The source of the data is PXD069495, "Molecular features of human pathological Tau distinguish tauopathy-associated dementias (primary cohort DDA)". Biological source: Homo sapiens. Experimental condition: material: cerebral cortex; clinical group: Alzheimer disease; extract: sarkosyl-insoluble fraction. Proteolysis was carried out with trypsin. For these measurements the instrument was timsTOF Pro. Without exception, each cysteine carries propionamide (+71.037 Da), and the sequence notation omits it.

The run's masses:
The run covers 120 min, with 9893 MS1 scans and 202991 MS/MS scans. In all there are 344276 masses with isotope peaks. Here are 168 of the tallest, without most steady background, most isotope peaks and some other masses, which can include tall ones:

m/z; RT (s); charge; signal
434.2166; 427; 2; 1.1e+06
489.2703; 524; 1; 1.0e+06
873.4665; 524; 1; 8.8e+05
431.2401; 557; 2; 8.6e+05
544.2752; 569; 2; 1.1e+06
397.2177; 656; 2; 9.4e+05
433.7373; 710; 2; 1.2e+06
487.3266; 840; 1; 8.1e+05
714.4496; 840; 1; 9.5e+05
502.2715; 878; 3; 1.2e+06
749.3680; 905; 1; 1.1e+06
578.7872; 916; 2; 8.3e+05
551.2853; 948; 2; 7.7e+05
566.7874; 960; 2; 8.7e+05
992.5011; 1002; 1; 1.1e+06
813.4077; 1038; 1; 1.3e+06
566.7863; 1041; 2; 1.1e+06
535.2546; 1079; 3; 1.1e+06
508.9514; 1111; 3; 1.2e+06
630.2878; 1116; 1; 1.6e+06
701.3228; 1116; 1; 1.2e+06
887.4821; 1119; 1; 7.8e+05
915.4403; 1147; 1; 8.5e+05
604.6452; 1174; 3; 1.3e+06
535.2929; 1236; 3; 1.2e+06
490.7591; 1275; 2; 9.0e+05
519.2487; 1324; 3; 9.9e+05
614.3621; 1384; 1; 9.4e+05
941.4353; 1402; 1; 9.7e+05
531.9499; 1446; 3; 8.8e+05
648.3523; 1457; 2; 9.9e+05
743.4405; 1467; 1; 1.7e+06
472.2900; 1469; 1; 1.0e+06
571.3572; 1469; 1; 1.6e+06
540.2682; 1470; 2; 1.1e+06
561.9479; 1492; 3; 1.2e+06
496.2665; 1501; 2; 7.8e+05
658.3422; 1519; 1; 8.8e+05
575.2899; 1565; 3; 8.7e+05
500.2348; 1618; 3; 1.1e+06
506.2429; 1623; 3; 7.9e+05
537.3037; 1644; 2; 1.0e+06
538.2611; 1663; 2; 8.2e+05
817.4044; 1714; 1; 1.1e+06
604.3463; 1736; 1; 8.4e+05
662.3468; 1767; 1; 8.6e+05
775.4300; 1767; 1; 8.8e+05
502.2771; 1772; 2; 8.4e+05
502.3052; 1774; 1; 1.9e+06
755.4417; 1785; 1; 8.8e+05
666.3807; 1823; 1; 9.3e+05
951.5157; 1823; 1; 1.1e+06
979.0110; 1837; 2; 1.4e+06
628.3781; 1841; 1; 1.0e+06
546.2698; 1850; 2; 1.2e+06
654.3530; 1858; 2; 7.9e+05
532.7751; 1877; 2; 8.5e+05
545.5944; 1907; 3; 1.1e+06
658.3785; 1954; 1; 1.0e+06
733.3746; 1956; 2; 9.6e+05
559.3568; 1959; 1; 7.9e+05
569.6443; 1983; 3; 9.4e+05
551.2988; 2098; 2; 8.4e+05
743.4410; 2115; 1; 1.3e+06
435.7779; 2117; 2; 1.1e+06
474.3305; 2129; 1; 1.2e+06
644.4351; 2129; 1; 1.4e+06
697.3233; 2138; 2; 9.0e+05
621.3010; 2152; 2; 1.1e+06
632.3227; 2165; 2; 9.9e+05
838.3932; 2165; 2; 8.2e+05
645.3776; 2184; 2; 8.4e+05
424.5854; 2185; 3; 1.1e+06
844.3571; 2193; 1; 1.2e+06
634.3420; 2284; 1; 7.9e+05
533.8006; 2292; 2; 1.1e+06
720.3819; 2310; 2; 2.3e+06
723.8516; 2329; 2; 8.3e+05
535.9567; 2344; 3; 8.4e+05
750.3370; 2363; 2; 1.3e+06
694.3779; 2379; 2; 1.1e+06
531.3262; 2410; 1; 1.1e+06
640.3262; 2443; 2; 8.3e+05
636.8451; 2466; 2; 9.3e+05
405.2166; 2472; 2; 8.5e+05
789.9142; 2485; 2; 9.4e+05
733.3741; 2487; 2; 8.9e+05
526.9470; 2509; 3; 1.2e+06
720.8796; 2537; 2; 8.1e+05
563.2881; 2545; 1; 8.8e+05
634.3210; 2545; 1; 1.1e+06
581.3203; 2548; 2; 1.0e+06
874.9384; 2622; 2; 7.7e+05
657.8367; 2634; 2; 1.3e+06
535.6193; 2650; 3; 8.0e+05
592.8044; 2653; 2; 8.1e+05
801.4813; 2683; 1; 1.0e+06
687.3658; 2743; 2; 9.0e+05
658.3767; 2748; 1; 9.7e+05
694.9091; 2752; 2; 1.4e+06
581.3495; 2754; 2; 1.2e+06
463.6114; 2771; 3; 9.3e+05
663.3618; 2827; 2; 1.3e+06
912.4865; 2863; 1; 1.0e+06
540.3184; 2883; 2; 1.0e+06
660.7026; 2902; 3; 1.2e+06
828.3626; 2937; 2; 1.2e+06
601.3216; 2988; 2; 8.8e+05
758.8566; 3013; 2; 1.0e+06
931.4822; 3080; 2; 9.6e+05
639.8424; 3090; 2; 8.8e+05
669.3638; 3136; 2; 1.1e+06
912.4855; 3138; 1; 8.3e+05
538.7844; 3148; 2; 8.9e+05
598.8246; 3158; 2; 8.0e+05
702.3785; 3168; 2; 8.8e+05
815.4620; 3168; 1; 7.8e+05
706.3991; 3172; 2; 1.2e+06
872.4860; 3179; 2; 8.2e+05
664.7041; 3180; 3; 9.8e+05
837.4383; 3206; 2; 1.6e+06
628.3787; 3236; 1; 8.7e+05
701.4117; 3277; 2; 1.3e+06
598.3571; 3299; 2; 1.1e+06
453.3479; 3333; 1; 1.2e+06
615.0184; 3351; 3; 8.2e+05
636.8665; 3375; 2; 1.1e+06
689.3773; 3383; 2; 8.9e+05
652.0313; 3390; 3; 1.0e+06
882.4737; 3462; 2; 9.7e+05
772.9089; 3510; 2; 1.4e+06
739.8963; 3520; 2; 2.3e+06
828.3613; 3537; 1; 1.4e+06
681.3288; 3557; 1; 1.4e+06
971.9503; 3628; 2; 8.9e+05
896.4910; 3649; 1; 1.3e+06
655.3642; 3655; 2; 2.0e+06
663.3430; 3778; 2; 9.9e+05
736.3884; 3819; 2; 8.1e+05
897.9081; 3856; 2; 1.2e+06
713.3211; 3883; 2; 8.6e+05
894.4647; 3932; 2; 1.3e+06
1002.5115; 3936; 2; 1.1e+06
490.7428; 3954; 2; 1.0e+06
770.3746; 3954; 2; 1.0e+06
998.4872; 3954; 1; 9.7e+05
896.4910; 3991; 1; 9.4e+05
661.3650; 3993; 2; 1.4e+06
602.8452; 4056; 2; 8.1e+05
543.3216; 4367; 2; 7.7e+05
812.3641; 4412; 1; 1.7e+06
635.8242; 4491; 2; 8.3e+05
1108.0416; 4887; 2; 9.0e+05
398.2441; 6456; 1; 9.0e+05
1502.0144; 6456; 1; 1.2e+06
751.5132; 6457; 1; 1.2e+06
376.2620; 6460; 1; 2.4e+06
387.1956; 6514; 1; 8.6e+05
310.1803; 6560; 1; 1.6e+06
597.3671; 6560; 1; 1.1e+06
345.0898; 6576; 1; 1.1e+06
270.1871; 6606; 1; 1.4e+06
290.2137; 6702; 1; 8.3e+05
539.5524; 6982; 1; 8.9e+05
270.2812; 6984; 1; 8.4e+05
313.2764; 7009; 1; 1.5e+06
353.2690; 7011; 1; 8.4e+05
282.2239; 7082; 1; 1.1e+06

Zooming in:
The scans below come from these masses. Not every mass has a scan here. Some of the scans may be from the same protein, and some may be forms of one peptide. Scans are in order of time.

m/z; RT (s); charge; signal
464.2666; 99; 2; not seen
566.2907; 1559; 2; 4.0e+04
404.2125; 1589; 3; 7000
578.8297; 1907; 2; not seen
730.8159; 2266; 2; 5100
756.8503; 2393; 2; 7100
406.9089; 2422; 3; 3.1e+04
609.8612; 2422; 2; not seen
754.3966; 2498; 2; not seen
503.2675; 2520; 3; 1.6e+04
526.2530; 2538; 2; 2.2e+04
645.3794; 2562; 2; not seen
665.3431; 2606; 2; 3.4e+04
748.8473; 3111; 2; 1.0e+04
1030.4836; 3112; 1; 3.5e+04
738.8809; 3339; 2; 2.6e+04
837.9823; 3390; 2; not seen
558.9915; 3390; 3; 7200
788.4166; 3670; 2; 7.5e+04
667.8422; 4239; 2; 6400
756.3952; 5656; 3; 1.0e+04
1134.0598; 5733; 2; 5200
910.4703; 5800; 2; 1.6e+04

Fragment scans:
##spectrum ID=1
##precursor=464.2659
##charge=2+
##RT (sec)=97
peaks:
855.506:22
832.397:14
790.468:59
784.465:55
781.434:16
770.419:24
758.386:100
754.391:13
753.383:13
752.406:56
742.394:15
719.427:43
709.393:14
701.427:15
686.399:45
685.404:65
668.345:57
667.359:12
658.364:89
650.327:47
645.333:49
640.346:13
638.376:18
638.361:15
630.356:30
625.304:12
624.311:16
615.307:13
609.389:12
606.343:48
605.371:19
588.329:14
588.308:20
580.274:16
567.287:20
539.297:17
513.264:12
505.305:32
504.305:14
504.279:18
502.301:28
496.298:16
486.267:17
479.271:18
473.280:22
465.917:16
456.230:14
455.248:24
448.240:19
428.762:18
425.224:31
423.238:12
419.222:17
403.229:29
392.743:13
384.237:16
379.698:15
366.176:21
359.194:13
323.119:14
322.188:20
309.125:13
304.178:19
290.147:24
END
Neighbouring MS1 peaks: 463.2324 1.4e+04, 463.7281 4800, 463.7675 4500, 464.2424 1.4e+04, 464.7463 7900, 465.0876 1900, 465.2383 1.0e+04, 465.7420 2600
Fragment matches: 304.178 is b3-H2O | 322.188 is b3 | 359.194 is internal LTSG | 423.238 is b4 | 505.305 is y5 | 539.297 is a6 | 567.287 is b6 | 588.329 is y6-H2O | 606.343 is y6 | 640.346 is a7 | 650.327 is b7-H2O | 668.345 is b7 | 701.427 is y7-H2O | 719.427 is y7 | 781.434 is b8 | 790.468 is y8
Candidates:
1) HALTSGTIK (confidence 0.99)

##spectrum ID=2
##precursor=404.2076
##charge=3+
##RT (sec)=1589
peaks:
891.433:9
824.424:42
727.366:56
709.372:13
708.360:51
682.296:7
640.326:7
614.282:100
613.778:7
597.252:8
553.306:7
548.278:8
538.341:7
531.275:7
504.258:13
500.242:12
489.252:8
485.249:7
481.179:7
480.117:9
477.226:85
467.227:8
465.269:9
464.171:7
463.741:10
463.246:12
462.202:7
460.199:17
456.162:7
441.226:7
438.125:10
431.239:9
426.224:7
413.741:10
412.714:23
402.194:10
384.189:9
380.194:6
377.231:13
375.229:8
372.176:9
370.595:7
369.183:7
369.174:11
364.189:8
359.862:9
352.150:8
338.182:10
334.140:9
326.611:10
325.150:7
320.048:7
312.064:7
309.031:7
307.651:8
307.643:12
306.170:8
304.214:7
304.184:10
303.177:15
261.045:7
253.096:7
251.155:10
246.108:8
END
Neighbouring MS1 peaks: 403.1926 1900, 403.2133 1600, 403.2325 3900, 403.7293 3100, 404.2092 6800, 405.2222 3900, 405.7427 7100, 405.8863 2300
Fragment matches: 303.177 is y3 | 307.643 is y5++ | 364.189 is y6++ | 369.174 is b4-H2O | 412.714 is y7++ | 460.199 is y4-NH3 | 463.246 is y8++ | 477.226 is y4 | 597.252 is y5-NH3 | 614.282 is y5 | 727.366 is y6 | 824.424 is y7
Candidates:
1) DGLTPLHCGAR (confidence 0.99)

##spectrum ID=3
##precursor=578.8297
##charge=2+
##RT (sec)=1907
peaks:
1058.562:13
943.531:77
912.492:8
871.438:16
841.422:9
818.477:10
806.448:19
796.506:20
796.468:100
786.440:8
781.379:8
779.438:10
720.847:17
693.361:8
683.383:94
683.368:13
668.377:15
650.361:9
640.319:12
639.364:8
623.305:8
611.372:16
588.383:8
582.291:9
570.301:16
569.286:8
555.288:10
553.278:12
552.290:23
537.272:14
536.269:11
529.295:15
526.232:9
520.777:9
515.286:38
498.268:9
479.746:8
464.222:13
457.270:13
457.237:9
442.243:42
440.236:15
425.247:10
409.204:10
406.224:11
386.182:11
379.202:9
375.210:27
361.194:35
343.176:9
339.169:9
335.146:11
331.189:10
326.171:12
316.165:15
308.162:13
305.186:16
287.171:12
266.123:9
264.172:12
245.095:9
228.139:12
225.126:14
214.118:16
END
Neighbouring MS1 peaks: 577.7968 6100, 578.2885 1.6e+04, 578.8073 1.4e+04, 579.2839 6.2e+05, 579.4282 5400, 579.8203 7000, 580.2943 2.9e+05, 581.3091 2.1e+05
Fragment matches: 214.118 is b2 | 266.123 is internal QH | 287.171 is y3-H2O | 305.186 is y3 | 343.176 is b3-H2O | 361.194 is b3 | 442.243 is y4 | 457.237 is b4-NH3 | 520.777 is y9-NH3++ | 529.295 is y9++ | 552.290 is y5-H2O | 553.278 is y5-NH3 | 570.301 is y5 | 683.383 is y6 | 779.438 is y7-NH3 | 796.468 is y7 | 943.531 is y8
Candidates:
1) VNFLLQHSAK (confidence 0.99)

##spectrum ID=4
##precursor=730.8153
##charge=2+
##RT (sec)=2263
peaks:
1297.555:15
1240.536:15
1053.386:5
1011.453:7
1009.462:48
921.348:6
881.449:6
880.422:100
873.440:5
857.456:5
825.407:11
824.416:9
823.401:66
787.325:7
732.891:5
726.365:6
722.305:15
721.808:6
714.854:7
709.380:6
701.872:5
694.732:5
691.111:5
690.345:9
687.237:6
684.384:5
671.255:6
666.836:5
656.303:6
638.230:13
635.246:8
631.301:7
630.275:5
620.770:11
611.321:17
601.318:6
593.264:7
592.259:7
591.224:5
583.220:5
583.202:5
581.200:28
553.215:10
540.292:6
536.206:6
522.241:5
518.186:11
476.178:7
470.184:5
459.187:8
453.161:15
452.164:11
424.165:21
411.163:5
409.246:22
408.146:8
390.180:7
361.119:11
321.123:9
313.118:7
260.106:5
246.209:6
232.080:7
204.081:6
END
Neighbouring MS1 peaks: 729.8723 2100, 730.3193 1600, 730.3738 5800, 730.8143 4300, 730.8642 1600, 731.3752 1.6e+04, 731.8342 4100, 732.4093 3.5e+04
Fragment matches: 260.106 is b3-H2O | 361.119 is internal GCE | 409.246 is y3 | 424.165 is a4 | 452.164 is b4 | 540.292 is y4 | 581.200 is b5 | 592.259 is y10++ | 611.321 is y5 | 620.770 is y11++ | 638.230 is b6 | 721.808 is p-H2O++ | 722.305 is p-NH3++ | 823.401 is y7 | 880.422 is y8 | 921.348 is b9 | 1009.462 is y9 | 1240.536 is y11 | 1297.555 is y12
Candidates:
1) YGGCEGPDAMYVK (confidence 0.99)

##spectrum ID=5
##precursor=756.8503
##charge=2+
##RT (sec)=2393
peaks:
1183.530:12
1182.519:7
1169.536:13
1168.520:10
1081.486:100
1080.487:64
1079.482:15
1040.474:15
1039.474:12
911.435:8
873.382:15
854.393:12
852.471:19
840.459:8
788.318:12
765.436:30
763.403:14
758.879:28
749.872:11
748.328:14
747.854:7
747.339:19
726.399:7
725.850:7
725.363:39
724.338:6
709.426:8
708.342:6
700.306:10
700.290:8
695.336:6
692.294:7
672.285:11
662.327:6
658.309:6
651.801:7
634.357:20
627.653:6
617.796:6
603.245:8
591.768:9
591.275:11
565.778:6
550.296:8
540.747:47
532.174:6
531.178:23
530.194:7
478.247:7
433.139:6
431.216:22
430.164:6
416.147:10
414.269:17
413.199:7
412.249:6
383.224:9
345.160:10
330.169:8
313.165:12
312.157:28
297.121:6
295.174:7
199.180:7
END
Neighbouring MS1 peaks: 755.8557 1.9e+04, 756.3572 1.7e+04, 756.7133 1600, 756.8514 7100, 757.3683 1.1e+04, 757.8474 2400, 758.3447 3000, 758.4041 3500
Fragment matches: 345.160 is b3 | 414.269 is y4 | 603.245 is b5 | 634.357 is y6 | 700.290 is y12++ | 748.328 is p-NH3++ | 763.403 is y7 | 1039.474 is y9 | 1040.474 is y9 13C | 1168.520 is y10
Candidates:
1) LGCEEM(+15.99)EGYGPLK (confidence 0.90)

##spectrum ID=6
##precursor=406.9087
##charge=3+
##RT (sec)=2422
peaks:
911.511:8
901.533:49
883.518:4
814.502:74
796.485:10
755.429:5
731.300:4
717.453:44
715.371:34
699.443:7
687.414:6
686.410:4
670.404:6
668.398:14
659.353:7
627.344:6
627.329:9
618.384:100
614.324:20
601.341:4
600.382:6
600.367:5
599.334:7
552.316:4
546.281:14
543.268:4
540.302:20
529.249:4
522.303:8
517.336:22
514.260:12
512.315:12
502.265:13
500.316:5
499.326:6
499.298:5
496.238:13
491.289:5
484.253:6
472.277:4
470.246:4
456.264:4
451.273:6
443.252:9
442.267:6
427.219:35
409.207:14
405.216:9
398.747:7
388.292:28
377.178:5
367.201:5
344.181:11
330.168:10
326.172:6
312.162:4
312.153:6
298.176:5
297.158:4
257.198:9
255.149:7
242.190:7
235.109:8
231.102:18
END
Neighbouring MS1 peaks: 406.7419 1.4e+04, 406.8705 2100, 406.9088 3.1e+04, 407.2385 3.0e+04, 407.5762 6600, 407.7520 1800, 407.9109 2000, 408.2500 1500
Fragment matches: 235.109 is internal FS | 257.198 is y2-H2O | 298.176 is internal PVT | 326.172 is internal TEL-H2O | 330.168 is internal VTE | 344.181 is internal TEL | 388.292 is y3 | 398.747 is y7-H2O++ | 405.216 is b4 | 427.219 is internal PVTE | 442.267 is y8-H2O++ | 443.252 is internal VTEL | 451.273 is y8++ | 472.277 is internal TELK | 484.253 is b5-H2O | 499.326 is y4-H2O | 500.316 is y4-NH3 | 502.265 is b5 | 517.336 is y4 | 540.302 is internal PVTEL | 600.367 is y5-H2O | 601.341 is b6 | 618.384 is y5 | 668.398 is internal PVTELK | 699.443 is y6-H2O | 717.453 is y6 | 796.485 is y7-H2O | 814.502 is y7 | 883.518 is y8-H2O | 901.533 is y8
Candidates:
1) VAFSPVTELKK (confidence 0.99)

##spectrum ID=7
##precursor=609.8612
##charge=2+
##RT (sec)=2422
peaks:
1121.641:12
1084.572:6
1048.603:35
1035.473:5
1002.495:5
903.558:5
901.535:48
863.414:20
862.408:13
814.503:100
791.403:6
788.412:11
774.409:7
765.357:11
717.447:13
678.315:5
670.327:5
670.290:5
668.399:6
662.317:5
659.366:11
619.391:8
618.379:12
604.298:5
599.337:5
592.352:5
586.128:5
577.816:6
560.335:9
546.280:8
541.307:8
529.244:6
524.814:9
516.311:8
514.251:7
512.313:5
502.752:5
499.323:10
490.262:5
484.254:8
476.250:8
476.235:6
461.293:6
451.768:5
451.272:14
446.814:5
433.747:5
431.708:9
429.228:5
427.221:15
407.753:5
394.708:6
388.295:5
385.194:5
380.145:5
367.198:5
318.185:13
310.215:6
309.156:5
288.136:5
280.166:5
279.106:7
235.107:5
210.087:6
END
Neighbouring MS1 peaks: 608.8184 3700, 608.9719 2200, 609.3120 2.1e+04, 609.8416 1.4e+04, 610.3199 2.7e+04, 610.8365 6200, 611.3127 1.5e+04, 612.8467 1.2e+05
Same neutral mass as scan 6, at another charge and at about the same time. Shared peaks include scan 6's y3, y5, y6, y7, y8 and y8++.
Fragment matches: 235.107 is internal FS | 318.185 is b3 | 388.295 is y3 | 407.753 is y7++ | 427.221 is internal PVTE | 451.272 is y8++ | 484.254 is b5-H2O | 499.323 is y4-H2O | 524.814 is y9++ | 560.335 is y10++ | 618.379 is y5 | 668.399 is internal PVTELK | 717.447 is y6 | 814.503 is y7 | 901.535 is y8 | 1048.603 is y9
Candidates:
1) VAFSPVTELKK (confidence 0.99)

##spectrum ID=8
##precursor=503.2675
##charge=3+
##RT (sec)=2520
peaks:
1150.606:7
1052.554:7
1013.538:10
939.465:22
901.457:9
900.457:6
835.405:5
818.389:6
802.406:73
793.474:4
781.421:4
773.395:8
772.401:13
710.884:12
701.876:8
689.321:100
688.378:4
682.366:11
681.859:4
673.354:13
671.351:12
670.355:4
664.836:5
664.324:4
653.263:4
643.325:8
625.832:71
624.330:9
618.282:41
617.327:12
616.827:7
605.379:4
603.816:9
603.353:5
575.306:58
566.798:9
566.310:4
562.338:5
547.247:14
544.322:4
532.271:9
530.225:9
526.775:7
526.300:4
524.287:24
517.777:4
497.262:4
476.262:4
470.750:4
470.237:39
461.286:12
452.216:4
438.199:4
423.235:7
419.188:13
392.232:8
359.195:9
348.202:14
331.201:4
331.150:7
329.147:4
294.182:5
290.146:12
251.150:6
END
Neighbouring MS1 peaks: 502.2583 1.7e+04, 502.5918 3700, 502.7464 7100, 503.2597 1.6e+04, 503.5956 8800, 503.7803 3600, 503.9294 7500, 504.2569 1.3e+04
Fragment matches: 251.150 is internal LH | 290.146 is y2 | 329.147 is internal AQE | 348.202 is internal PLH | 359.195 is b4 | 419.188 is y3 | 461.286 is internal PLHL | 470.237 is y8++ | 497.262 is p-H2O+++ | 517.777 is y9-H2O++ | 526.775 is y9++ | 530.225 is y4-NH3 | 547.247 is y4 | 566.798 is y10-NH3++ | 575.306 is y10++ | 616.827 is y11-H2O++ | 617.327 is y11-NH3++ | 618.282 is y5 | 625.832 is y11++ | 673.354 is y12-H2O++ | 682.366 is y12++ | 688.378 is b7-H2O | 689.321 is y6 | 701.876 is y13-H2O++ | 710.884 is y13++ | 802.406 is y7 | 939.465 is y8 | 1052.554 is y9
Candidates:
1) SGLTPLHLAAQEDR (confidence 0.99)

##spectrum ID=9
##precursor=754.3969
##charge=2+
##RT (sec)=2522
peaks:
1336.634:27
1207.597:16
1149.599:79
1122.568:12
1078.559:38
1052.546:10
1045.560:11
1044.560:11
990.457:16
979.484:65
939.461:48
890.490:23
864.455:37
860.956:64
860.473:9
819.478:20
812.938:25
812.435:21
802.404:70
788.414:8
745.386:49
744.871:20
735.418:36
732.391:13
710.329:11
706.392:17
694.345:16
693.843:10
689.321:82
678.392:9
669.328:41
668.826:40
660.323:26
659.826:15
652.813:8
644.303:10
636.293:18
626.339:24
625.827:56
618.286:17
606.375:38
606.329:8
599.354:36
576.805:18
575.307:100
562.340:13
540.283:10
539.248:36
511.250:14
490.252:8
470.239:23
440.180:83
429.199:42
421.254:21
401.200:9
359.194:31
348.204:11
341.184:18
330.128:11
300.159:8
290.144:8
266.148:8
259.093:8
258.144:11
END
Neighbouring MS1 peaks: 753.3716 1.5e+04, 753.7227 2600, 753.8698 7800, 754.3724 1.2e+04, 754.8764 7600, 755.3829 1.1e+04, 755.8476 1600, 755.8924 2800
The same neutral mass as scan 8, at another charge and at about the same time. The peaks in common include that scan's y5, y6, y7, y8, y8++, y9, y10++ and y11++.
Fragment matches: 258.144 is b3 | 290.144 is y2 | 341.184 is b4-H2O | 348.204 is internal PLH | 359.194 is b4 | 470.239 is y8++ | 575.307 is y10++ | 618.286 is y5 | 625.827 is y11++ | 678.392 is a7 | 689.321 is y6 | 706.392 is b7 | 745.386 is p-H2O++ | 802.404 is y7 | 819.478 is b8 | 939.461 is y8 | 1052.546 is y9 | 1149.599 is y10
Candidates:
1) SGLTPLHLAAQEDR (confidence 0.99)

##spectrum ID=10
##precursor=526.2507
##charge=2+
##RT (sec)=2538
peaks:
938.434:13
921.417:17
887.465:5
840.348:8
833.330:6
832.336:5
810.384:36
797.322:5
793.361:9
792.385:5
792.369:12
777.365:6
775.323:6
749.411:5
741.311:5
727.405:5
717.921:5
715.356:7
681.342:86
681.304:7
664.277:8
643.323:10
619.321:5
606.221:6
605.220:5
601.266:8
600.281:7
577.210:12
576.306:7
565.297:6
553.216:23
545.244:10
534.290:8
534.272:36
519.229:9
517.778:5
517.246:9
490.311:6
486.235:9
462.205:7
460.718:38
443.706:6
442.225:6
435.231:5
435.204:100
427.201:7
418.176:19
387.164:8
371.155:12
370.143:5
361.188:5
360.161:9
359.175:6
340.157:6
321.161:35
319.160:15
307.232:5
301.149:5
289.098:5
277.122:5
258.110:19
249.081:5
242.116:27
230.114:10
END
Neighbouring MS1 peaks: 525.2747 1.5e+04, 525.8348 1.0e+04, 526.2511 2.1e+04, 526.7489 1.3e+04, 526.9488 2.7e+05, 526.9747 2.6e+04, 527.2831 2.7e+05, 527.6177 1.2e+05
Fragment matches: 230.114 is internal QE-CO | 242.116 is b2 | 258.110 is internal QE | 289.098 is internal NC | 321.161 is y2 | 361.188 is internal FVN | 371.155 is b3 | 418.176 is y3-NH3 | 435.204 is y3 | 460.718 is y7-H2O++ | 517.246 is p-H2O++ | 534.272 is y4 | 681.342 is y5 | 792.369 is y6-H2O | 793.361 is y6-NH3 | 810.384 is y6 | 921.417 is y7-NH3
Candidates:
1) (+42.01)-AQEFVNCK (confidence 0.99)

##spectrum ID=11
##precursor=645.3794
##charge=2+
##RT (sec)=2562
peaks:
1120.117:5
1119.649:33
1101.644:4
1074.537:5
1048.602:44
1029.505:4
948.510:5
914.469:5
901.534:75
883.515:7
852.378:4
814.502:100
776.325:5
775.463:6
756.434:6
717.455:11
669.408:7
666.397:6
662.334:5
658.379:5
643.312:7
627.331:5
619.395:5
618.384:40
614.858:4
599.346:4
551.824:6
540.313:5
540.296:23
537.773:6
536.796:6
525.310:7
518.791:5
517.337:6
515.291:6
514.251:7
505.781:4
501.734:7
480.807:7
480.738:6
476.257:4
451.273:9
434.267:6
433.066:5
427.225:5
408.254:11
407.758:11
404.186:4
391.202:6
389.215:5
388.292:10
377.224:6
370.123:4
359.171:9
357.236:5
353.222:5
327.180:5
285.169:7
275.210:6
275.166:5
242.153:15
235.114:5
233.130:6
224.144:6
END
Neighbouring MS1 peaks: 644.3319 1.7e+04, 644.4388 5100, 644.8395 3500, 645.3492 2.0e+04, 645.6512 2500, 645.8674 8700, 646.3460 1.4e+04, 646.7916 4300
Against scan 7, this peptide measures about 71.04 Da heavier. The peaks in common include scan 7's y3, y5, y6, y7, y7++, y8, y8++ and y9. Moved by the same mass: that scan's b3 to 389.215 (b4 here).
Fragment matches: 224.144 is b3-H2O | 242.153 is b3 | 275.210 is y2 | 388.292 is y3 | 389.215 is b4 | 407.758 is y7++ | 451.273 is y8++ | 476.257 is b5 | 517.337 is y4 | 618.384 is y5 | 717.455 is y6 | 814.502 is y7 | 883.515 is y8-H2O | 901.534 is y8 | 1048.602 is y9 | 1101.644 is y10-H2O | 1119.649 is y10
Candidates:
1) AVAFSPVTELKK (confidence 0.99)

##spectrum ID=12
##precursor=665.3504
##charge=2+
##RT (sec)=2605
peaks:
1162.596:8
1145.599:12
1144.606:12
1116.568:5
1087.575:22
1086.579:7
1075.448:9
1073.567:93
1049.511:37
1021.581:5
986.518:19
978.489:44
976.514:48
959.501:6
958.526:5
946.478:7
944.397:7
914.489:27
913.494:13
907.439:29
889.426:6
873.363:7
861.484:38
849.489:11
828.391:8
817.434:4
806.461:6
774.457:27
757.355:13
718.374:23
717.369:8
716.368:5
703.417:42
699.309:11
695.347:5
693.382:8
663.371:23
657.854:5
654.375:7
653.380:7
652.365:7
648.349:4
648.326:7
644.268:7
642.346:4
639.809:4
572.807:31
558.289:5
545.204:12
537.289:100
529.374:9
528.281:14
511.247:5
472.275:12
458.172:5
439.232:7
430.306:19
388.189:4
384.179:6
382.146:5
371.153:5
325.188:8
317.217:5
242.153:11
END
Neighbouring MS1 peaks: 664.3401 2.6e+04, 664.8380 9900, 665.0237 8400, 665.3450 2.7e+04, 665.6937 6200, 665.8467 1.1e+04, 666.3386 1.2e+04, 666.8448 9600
Fragment matches: 317.217 is y3 | 430.306 is y4 | 528.281 is y10-H2O++ | 529.374 is y5 | 537.289 is y10++ | 545.204 is internal PDSAC | 572.807 is y11++ | 644.268 is internal PDSACV | 703.417 is y6 | 774.457 is y7 | 861.484 is y8 | 976.514 is y9 | 1073.567 is y10 | 1144.606 is y11 | 1145.599 is y11 13C
Candidates:
1) ANAPDSACVIGLK (confidence 0.99)

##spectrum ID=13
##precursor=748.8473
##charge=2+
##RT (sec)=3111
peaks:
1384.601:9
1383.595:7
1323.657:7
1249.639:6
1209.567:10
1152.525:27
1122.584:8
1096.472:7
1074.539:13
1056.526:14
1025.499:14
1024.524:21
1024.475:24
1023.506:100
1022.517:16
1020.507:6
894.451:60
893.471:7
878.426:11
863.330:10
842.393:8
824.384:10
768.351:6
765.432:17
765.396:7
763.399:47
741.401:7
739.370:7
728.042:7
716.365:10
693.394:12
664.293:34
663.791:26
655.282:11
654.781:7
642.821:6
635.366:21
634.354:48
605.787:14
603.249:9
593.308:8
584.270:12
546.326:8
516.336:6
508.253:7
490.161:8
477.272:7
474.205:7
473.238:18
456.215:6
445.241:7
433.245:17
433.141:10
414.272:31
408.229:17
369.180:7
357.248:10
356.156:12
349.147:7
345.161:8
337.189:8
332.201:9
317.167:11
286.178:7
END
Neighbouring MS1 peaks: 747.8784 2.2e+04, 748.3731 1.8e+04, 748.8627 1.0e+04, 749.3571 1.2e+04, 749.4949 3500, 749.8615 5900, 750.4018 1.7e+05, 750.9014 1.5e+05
Against scan 5, this peptide measures about 16.01 Da lighter. Recurring here: scan 5's b3, b5, y4, y6 and y7. Moved by the same mass: scan 5's y10 to 1152.525.
Fragment matches: 317.167 is a3 | 345.161 is b3 | 357.248 is y3 | 414.272 is y4 | 433.141 is internal CEE | 474.205 is b4 | 490.161 is internal GCEE | 603.249 is b5 | 634.354 is y6 | 654.781 is y11-H2O++ | 655.282 is y11-NH3++ | 663.791 is y11++ | 664.293 is y11++ 13C | 763.399 is y7 | 863.330 is b7 | 894.451 is y8 | 1152.525 is y10 | 1383.595 is y12 | 1384.601 is y12 13C
Candidates:
1) LGCEEMEGYGPLK (confidence 0.99)
Further peaks fit a co-eluting peptide: TASNVEEAFINTAK (2+), giving 433.245 is y4 | 473.238 is b5 | 546.326 is y5 | 693.394 is y6 | 893.471 is y8 | 1022.517 is y9

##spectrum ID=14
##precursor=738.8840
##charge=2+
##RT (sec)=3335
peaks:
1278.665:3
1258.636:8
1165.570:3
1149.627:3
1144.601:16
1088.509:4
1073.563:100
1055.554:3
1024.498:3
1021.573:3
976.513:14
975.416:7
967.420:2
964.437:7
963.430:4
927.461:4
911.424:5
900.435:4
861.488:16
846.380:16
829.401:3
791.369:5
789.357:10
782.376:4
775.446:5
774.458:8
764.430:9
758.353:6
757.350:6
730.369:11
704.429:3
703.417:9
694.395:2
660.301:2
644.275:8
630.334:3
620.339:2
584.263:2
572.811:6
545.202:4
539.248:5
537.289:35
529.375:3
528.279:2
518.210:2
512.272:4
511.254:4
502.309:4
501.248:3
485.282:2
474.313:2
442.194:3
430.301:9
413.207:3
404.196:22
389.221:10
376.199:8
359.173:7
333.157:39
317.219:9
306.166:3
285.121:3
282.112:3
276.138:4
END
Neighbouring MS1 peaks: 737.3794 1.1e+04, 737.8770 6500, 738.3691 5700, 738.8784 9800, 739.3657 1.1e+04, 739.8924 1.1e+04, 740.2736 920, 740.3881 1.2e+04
Relative to scan 12, the neutral mass is about 147.07 Da heavier. Shared peaks include scan 12's y6, y7, y8, y9, y10, y10++, y11 and y11++.
Fragment matches: 317.219 is y3 | 333.157 is b3 | 376.199 is a4 | 404.196 is b4 | 430.301 is y4 | 501.248 is b5 | 528.279 is y10-H2O++ | 529.375 is y5 | 537.289 is y10++ | 545.202 is internal PDSAC | 572.811 is y11++ | 644.275 is internal PDSACV | 703.417 is y6 | 730.369 is p-NH3++ | 774.458 is y7 | 861.488 is y8 | 976.513 is y9 | 1055.554 is y10-H2O | 1073.563 is y10 | 1144.601 is y11 | 1258.636 is y12
Candidates:
1) FANAPDSACVIGLK (confidence 0.99)

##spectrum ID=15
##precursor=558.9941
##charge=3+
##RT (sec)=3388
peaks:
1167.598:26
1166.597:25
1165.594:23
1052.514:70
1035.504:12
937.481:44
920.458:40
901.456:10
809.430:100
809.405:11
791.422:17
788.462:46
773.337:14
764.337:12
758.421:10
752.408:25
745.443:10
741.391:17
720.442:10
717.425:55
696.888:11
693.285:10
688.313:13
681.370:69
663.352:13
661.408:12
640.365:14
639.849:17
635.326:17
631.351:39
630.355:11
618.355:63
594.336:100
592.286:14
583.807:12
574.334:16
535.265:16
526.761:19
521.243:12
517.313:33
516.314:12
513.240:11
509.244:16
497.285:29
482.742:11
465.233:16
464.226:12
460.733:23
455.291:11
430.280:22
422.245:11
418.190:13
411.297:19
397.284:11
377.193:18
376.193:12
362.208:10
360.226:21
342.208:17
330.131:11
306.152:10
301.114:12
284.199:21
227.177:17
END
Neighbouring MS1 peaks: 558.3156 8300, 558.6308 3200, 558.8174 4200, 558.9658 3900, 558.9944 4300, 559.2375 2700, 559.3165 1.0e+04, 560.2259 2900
Fragment matches: 227.177 is internal LL | 284.199 is b3 | 301.114 is internal DQG | 360.226 is y4 | 377.193 is internal PHAA | 397.284 is b4 | 411.297 is internal ALLL | 455.291 is internal LLLD | 460.733 is y10-NH3++ | 497.285 is y5 | 526.761 is y11++ | 594.336 is y6 | 639.849 is y13++ | 663.352 is y7-H2O | 681.370 is y7 | 752.408 is y8 | 791.422 is y9-H2O | 809.430 is y9 | 920.458 is y10-NH3 | 937.481 is y10 | 1035.504 is y11-NH3 | 1052.514 is y11 | 1165.594 is y12 | 1166.597 is y12 13C | 1167.598 is y12 13C2
Candidates:
1) VALLLLDQGASPHAAAK (confidence 0.99)
Further peaks fit a co-eluting peptide: TVEEAENIAVTSGVVR (3+), giving 430.280 is y4 | 517.313 is y5 | 618.355 is y6 | 717.425 is y7 | 773.337 is b7 | 788.462 is y8

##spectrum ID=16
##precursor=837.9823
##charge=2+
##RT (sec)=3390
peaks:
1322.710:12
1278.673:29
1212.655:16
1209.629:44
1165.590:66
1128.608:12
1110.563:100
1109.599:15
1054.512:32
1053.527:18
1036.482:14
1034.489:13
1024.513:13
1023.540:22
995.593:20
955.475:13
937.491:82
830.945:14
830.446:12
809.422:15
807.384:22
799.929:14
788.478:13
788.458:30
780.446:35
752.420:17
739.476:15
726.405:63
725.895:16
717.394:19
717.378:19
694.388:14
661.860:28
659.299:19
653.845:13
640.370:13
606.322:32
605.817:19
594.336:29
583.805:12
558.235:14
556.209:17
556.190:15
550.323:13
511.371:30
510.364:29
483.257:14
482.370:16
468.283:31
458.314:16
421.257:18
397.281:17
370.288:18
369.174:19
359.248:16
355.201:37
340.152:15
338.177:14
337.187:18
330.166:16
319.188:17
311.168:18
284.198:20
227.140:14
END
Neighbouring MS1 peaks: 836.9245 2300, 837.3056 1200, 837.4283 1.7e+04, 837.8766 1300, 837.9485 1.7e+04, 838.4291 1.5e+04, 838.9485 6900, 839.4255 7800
The same neutral mass as scan 15, in a different charge state and at about the same time. Shared peaks include scan 15's b3, b4, y6, y8, y9, y10 and y12.
Fragment matches: 284.198 is b3 | 397.281 is b4 | 482.370 is a5 | 510.364 is b5 | 594.336 is y6 | 752.420 is y8 | 788.458 is y16++ | 809.422 is y9 | 937.491 is y10 | 1034.489 is y11-H2O | 1165.590 is y12 | 1278.673 is y13
Candidates:
1) VALLLLDQGASPHAAAK (confidence 0.99)

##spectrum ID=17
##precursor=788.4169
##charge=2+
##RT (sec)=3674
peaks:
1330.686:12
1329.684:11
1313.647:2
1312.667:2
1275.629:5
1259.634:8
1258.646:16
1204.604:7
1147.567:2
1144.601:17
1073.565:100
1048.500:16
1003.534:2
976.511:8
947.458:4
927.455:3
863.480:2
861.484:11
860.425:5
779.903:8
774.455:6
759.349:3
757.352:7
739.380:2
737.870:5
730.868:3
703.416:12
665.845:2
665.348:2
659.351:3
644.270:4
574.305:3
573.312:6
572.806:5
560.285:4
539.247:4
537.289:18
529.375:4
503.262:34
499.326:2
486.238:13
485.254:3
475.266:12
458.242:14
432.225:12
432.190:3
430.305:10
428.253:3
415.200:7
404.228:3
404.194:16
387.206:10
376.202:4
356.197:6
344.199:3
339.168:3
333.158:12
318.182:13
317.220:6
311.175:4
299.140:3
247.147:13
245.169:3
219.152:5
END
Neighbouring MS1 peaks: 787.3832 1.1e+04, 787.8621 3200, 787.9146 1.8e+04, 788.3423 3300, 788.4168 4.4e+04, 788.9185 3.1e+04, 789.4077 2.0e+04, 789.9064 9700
Compared with scan 14, this peptide measures about 99.07 Da heavier. Shared peaks include that scan's y7, y8, y9, y10, y10++, y11, y11++ and y12. Moved by the same mass: that scan's b3 to 432.225 (b4 here), b4 to 503.262 (b5 here).
Fragment matches: 219.152 is a2 | 247.147 is b2 | 317.220 is y3 | 318.182 is b3 | 333.158 is internal FAN | 387.206 is internal CVI | 404.194 is internal FANA | 404.228 is a4 | 415.200 is b4-NH3 | 430.305 is y4 | 432.190 is internal SACV | 432.225 is b4 | 458.242 is internal ACVI | 475.266 is a5 | 485.254 is b5-H2O | 486.238 is b5-NH3 | 503.262 is b5 | 529.375 is y5 | 537.289 is y10++ | 572.806 is y11++ | 573.312 is y11++ 13C | 644.270 is internal PDSACV | 665.348 is y13++ | 665.845 is y13++ 13C | 703.416 is y6 | 774.455 is y7 | 779.903 is p-NH3++ | 861.484 is y8 | 976.511 is y9 | 1073.565 is y10 | 1144.601 is y11 | 1258.646 is y12 | 1312.667 is y13-NH3 | 1329.684 is y13 | 1330.686 is y13 13C
Candidates:
1) VFANAPDSACVIGLK (confidence 0.99)

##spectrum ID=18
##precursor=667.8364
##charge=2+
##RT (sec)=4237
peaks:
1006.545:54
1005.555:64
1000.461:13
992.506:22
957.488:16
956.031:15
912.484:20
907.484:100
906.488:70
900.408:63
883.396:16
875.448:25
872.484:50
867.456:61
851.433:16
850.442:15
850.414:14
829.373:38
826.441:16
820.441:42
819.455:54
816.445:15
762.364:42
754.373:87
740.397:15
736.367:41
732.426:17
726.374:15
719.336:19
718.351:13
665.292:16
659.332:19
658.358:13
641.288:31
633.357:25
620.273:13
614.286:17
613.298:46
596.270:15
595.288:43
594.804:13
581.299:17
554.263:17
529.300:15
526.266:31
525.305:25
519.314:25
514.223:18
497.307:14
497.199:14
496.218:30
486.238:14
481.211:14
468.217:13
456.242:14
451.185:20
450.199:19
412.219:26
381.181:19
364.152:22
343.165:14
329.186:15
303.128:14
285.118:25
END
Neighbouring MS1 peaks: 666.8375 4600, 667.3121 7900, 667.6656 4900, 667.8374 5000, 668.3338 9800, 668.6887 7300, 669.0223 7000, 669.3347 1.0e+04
Fragment matches: 329.186 is internal ISQ | 343.165 is b3 | 364.152 is y3-NH3 | 381.181 is y3 | 450.199 is y4-H2O | 451.185 is y4-NH3 | 468.217 is y4 | 525.305 is internal PNSLI | 526.266 is a5 | 554.263 is b5 | 581.299 is y5 | 613.298 is a6 | 641.288 is b6 | 659.332 is p-NH3++ | 736.367 is b7-H2O | 754.373 is b7 | 850.442 is b8-NH3 | 867.456 is b8 | 992.506 is y9
Candidates:
1) VENPNSLISQSF (confidence 0.99)

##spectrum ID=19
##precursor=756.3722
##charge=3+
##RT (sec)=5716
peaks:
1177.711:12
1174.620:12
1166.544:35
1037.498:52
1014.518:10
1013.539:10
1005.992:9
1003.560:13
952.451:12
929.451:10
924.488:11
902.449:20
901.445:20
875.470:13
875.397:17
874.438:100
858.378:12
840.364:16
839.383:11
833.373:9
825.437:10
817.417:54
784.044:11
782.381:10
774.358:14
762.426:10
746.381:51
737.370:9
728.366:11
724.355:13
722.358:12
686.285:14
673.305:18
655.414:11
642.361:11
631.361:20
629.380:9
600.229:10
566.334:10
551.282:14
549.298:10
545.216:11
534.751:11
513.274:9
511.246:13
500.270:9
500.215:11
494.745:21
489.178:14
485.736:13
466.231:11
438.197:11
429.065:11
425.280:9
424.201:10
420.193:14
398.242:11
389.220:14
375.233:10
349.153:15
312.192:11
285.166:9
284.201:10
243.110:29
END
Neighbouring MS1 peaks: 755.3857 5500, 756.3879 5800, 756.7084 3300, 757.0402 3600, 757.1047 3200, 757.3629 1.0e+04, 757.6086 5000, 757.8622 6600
Fragment matches: 243.110 is b2 | 375.233 is y3 | 489.178 is b4 | 631.361 is y6 | 673.305 is b6 | 728.366 is y7-H2O | 746.381 is y7 | 774.358 is b7 | 817.417 is y8 | 858.378 is b8-NH3 | 874.438 is y9 | 875.397 is b8 | 1037.498 is y10 | 1166.544 is y11
Candidates:
1) NQMDIATTLLEYGADANAVTR (confidence 0.99)

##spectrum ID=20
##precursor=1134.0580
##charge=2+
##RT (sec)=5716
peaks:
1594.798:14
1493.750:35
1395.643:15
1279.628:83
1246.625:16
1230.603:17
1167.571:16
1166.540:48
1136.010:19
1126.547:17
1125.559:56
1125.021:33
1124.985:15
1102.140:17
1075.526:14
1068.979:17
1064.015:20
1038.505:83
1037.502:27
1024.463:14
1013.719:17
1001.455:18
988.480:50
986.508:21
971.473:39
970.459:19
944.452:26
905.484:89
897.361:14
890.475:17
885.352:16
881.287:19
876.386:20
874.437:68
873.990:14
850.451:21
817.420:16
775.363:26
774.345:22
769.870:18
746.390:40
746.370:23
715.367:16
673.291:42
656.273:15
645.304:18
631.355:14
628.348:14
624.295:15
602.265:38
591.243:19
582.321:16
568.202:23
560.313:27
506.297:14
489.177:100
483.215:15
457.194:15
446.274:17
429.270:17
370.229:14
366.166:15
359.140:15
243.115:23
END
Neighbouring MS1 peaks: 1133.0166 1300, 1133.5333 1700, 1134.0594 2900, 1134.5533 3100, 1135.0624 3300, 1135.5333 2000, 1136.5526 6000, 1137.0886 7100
Same neutral mass as scan 19, in a different charge state and at about the same time. Shared peaks include scan 19's b6, b7, y6, y7, y8, y9, y10 and y11.
Fragment matches: 429.270 is internal TTLL | 446.274 is y4 | 489.177 is b4 | 560.313 is y5 | 602.265 is b5 | 631.355 is y6 | 645.304 is a6 | 656.273 is b6-NH3 | 673.291 is b6 | 746.370 is y7 | 774.345 is b7 | 817.420 is y8 | 874.437 is y9 | 970.459 is b9-H2O | 988.480 is b9 | 1037.502 is y10 | 1125.559 is p-NH3++ | 1166.540 is y11 | 1230.603 is b11 | 1279.628 is y12 | 1493.750 is y14 | 1594.798 is y15
Candidates:
1) NQMDIATTLLEYGADANAVTR (confidence 0.99)

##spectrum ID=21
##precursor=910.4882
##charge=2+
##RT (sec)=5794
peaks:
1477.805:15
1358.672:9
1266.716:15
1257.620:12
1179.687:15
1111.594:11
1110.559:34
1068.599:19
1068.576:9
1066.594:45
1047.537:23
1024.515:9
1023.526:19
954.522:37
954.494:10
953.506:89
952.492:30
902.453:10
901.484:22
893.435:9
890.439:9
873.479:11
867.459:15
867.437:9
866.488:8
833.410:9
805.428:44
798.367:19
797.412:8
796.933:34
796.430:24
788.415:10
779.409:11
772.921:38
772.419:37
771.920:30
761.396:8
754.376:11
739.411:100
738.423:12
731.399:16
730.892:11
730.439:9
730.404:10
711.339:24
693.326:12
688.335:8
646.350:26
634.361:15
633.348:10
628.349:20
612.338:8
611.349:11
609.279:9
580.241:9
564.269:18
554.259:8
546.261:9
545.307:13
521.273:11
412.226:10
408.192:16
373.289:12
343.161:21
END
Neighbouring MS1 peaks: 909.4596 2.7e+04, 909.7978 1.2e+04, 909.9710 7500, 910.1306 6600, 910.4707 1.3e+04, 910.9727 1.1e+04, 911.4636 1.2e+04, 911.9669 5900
Relative to scan 18, the neutral mass is about 485.30 Da heavier. The peaks in common include that scan's b3, b5, b7 and b8. Shifted by that mass: that scan's y3 to 866.488 (y7 here), y4 to 953.506 (y8 here), y5 to 1066.594 (y9 here), y9 to 1477.805 (y13 here).
Fragment matches: 343.161 is b3 | 554.259 is b5 | 612.338 is internal PNSLIS | 634.361 is y5-NH3 | 730.404 is y13-H2O++ | 730.892 is y13-NH3++ | 731.399 is y13-NH3++ 13C | 738.423 is y6 | 739.411 is y13++ | 754.376 is b7 | 796.430 is y14++ | 796.933 is y14++ 13C | 866.488 is y7 | 867.459 is b8 | 901.484 is p-H2O++ | 953.506 is y8 | 954.494 is b9 | 1066.594 is y9 | 1179.687 is y10 | 1266.716 is y11 | 1477.805 is y13
Candidates:
1) VENPNSLISQSFMLLK (confidence 0.99)
Further peaks fit a co-eluting peptide: ALYDTFSAFGNILSCK (2+), giving 408.192 is y3 | 521.273 is y4 | 564.269 is b5 | 711.339 is b6 | 798.367 is b7 | 805.428 is y7 | 952.492 is y8 | 1023.526 is y9 | 1110.559 is y10

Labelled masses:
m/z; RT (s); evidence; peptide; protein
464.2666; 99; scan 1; HALTSGTIK; ELOC
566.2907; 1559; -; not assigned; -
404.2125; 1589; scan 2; DGLTPLHCGAR; ANK3
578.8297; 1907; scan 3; VNFLLQHSAK; ANK3
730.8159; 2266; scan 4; YGGCEGPDAMYVK; ELOC
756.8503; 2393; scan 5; LGCEEM(+15.99)EGYGPLK; PDPK1 (or a close relative)
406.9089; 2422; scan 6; VAFSPVTELKK; PFKL
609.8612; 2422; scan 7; VAFSPVTELKK; PFKL
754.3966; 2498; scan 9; SGLTPLHLAAQEDR; ANK3
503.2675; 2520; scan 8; SGLTPLHLAAQEDR; ANK3
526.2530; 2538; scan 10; (+42.01)-AQEFVNCK; GLRX
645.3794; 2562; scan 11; AVAFSPVTELKK; PFKL
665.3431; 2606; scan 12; ANAPDSACVIGLK; PFKL
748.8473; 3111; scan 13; LGCEEMEGYGPLK; PDPK1 (or a close relative)
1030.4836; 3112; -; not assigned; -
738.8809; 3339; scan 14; FANAPDSACVIGLK; PFKL
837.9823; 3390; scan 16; VALLLLDQGASPHAAAK; ANK3
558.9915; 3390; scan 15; VALLLLDQGASPHAAAK; ANK3
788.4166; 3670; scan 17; VFANAPDSACVIGLK; PFKL
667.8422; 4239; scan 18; VENPNSLISQSF; ANK3
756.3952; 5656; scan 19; NQMDIATTLLEYGADANAVTR; ANK3
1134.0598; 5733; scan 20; NQMDIATTLLEYGADANAVTR; ANK3
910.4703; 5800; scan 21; VENPNSLISQSFMLLK; ANK3

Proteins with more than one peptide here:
- Scans 1 and 4: 2 peptides of Elongin-C (ELOC, Q15369). These scans cover residues 8-20 and 35-43 of its 112 residues.
- Scans 2, 3, 8, 9, 15, 16, 18, 19, 20 and 21: 7 peptides of Ankyrin-3 (ANK3, Q12955). These scans cover residues 300-310, 613-629, 642-662, 696-709, 746-755 and 4124-4139 of its 4377 residues.
- Scans 6, 7, 11, 12, 14 and 17: 5 peptides of ATP-dependent 6-phosphofructokinase, liver type (PFKL, P17858). These scans cover residues 699-713 and 716-727 of its 780 residues.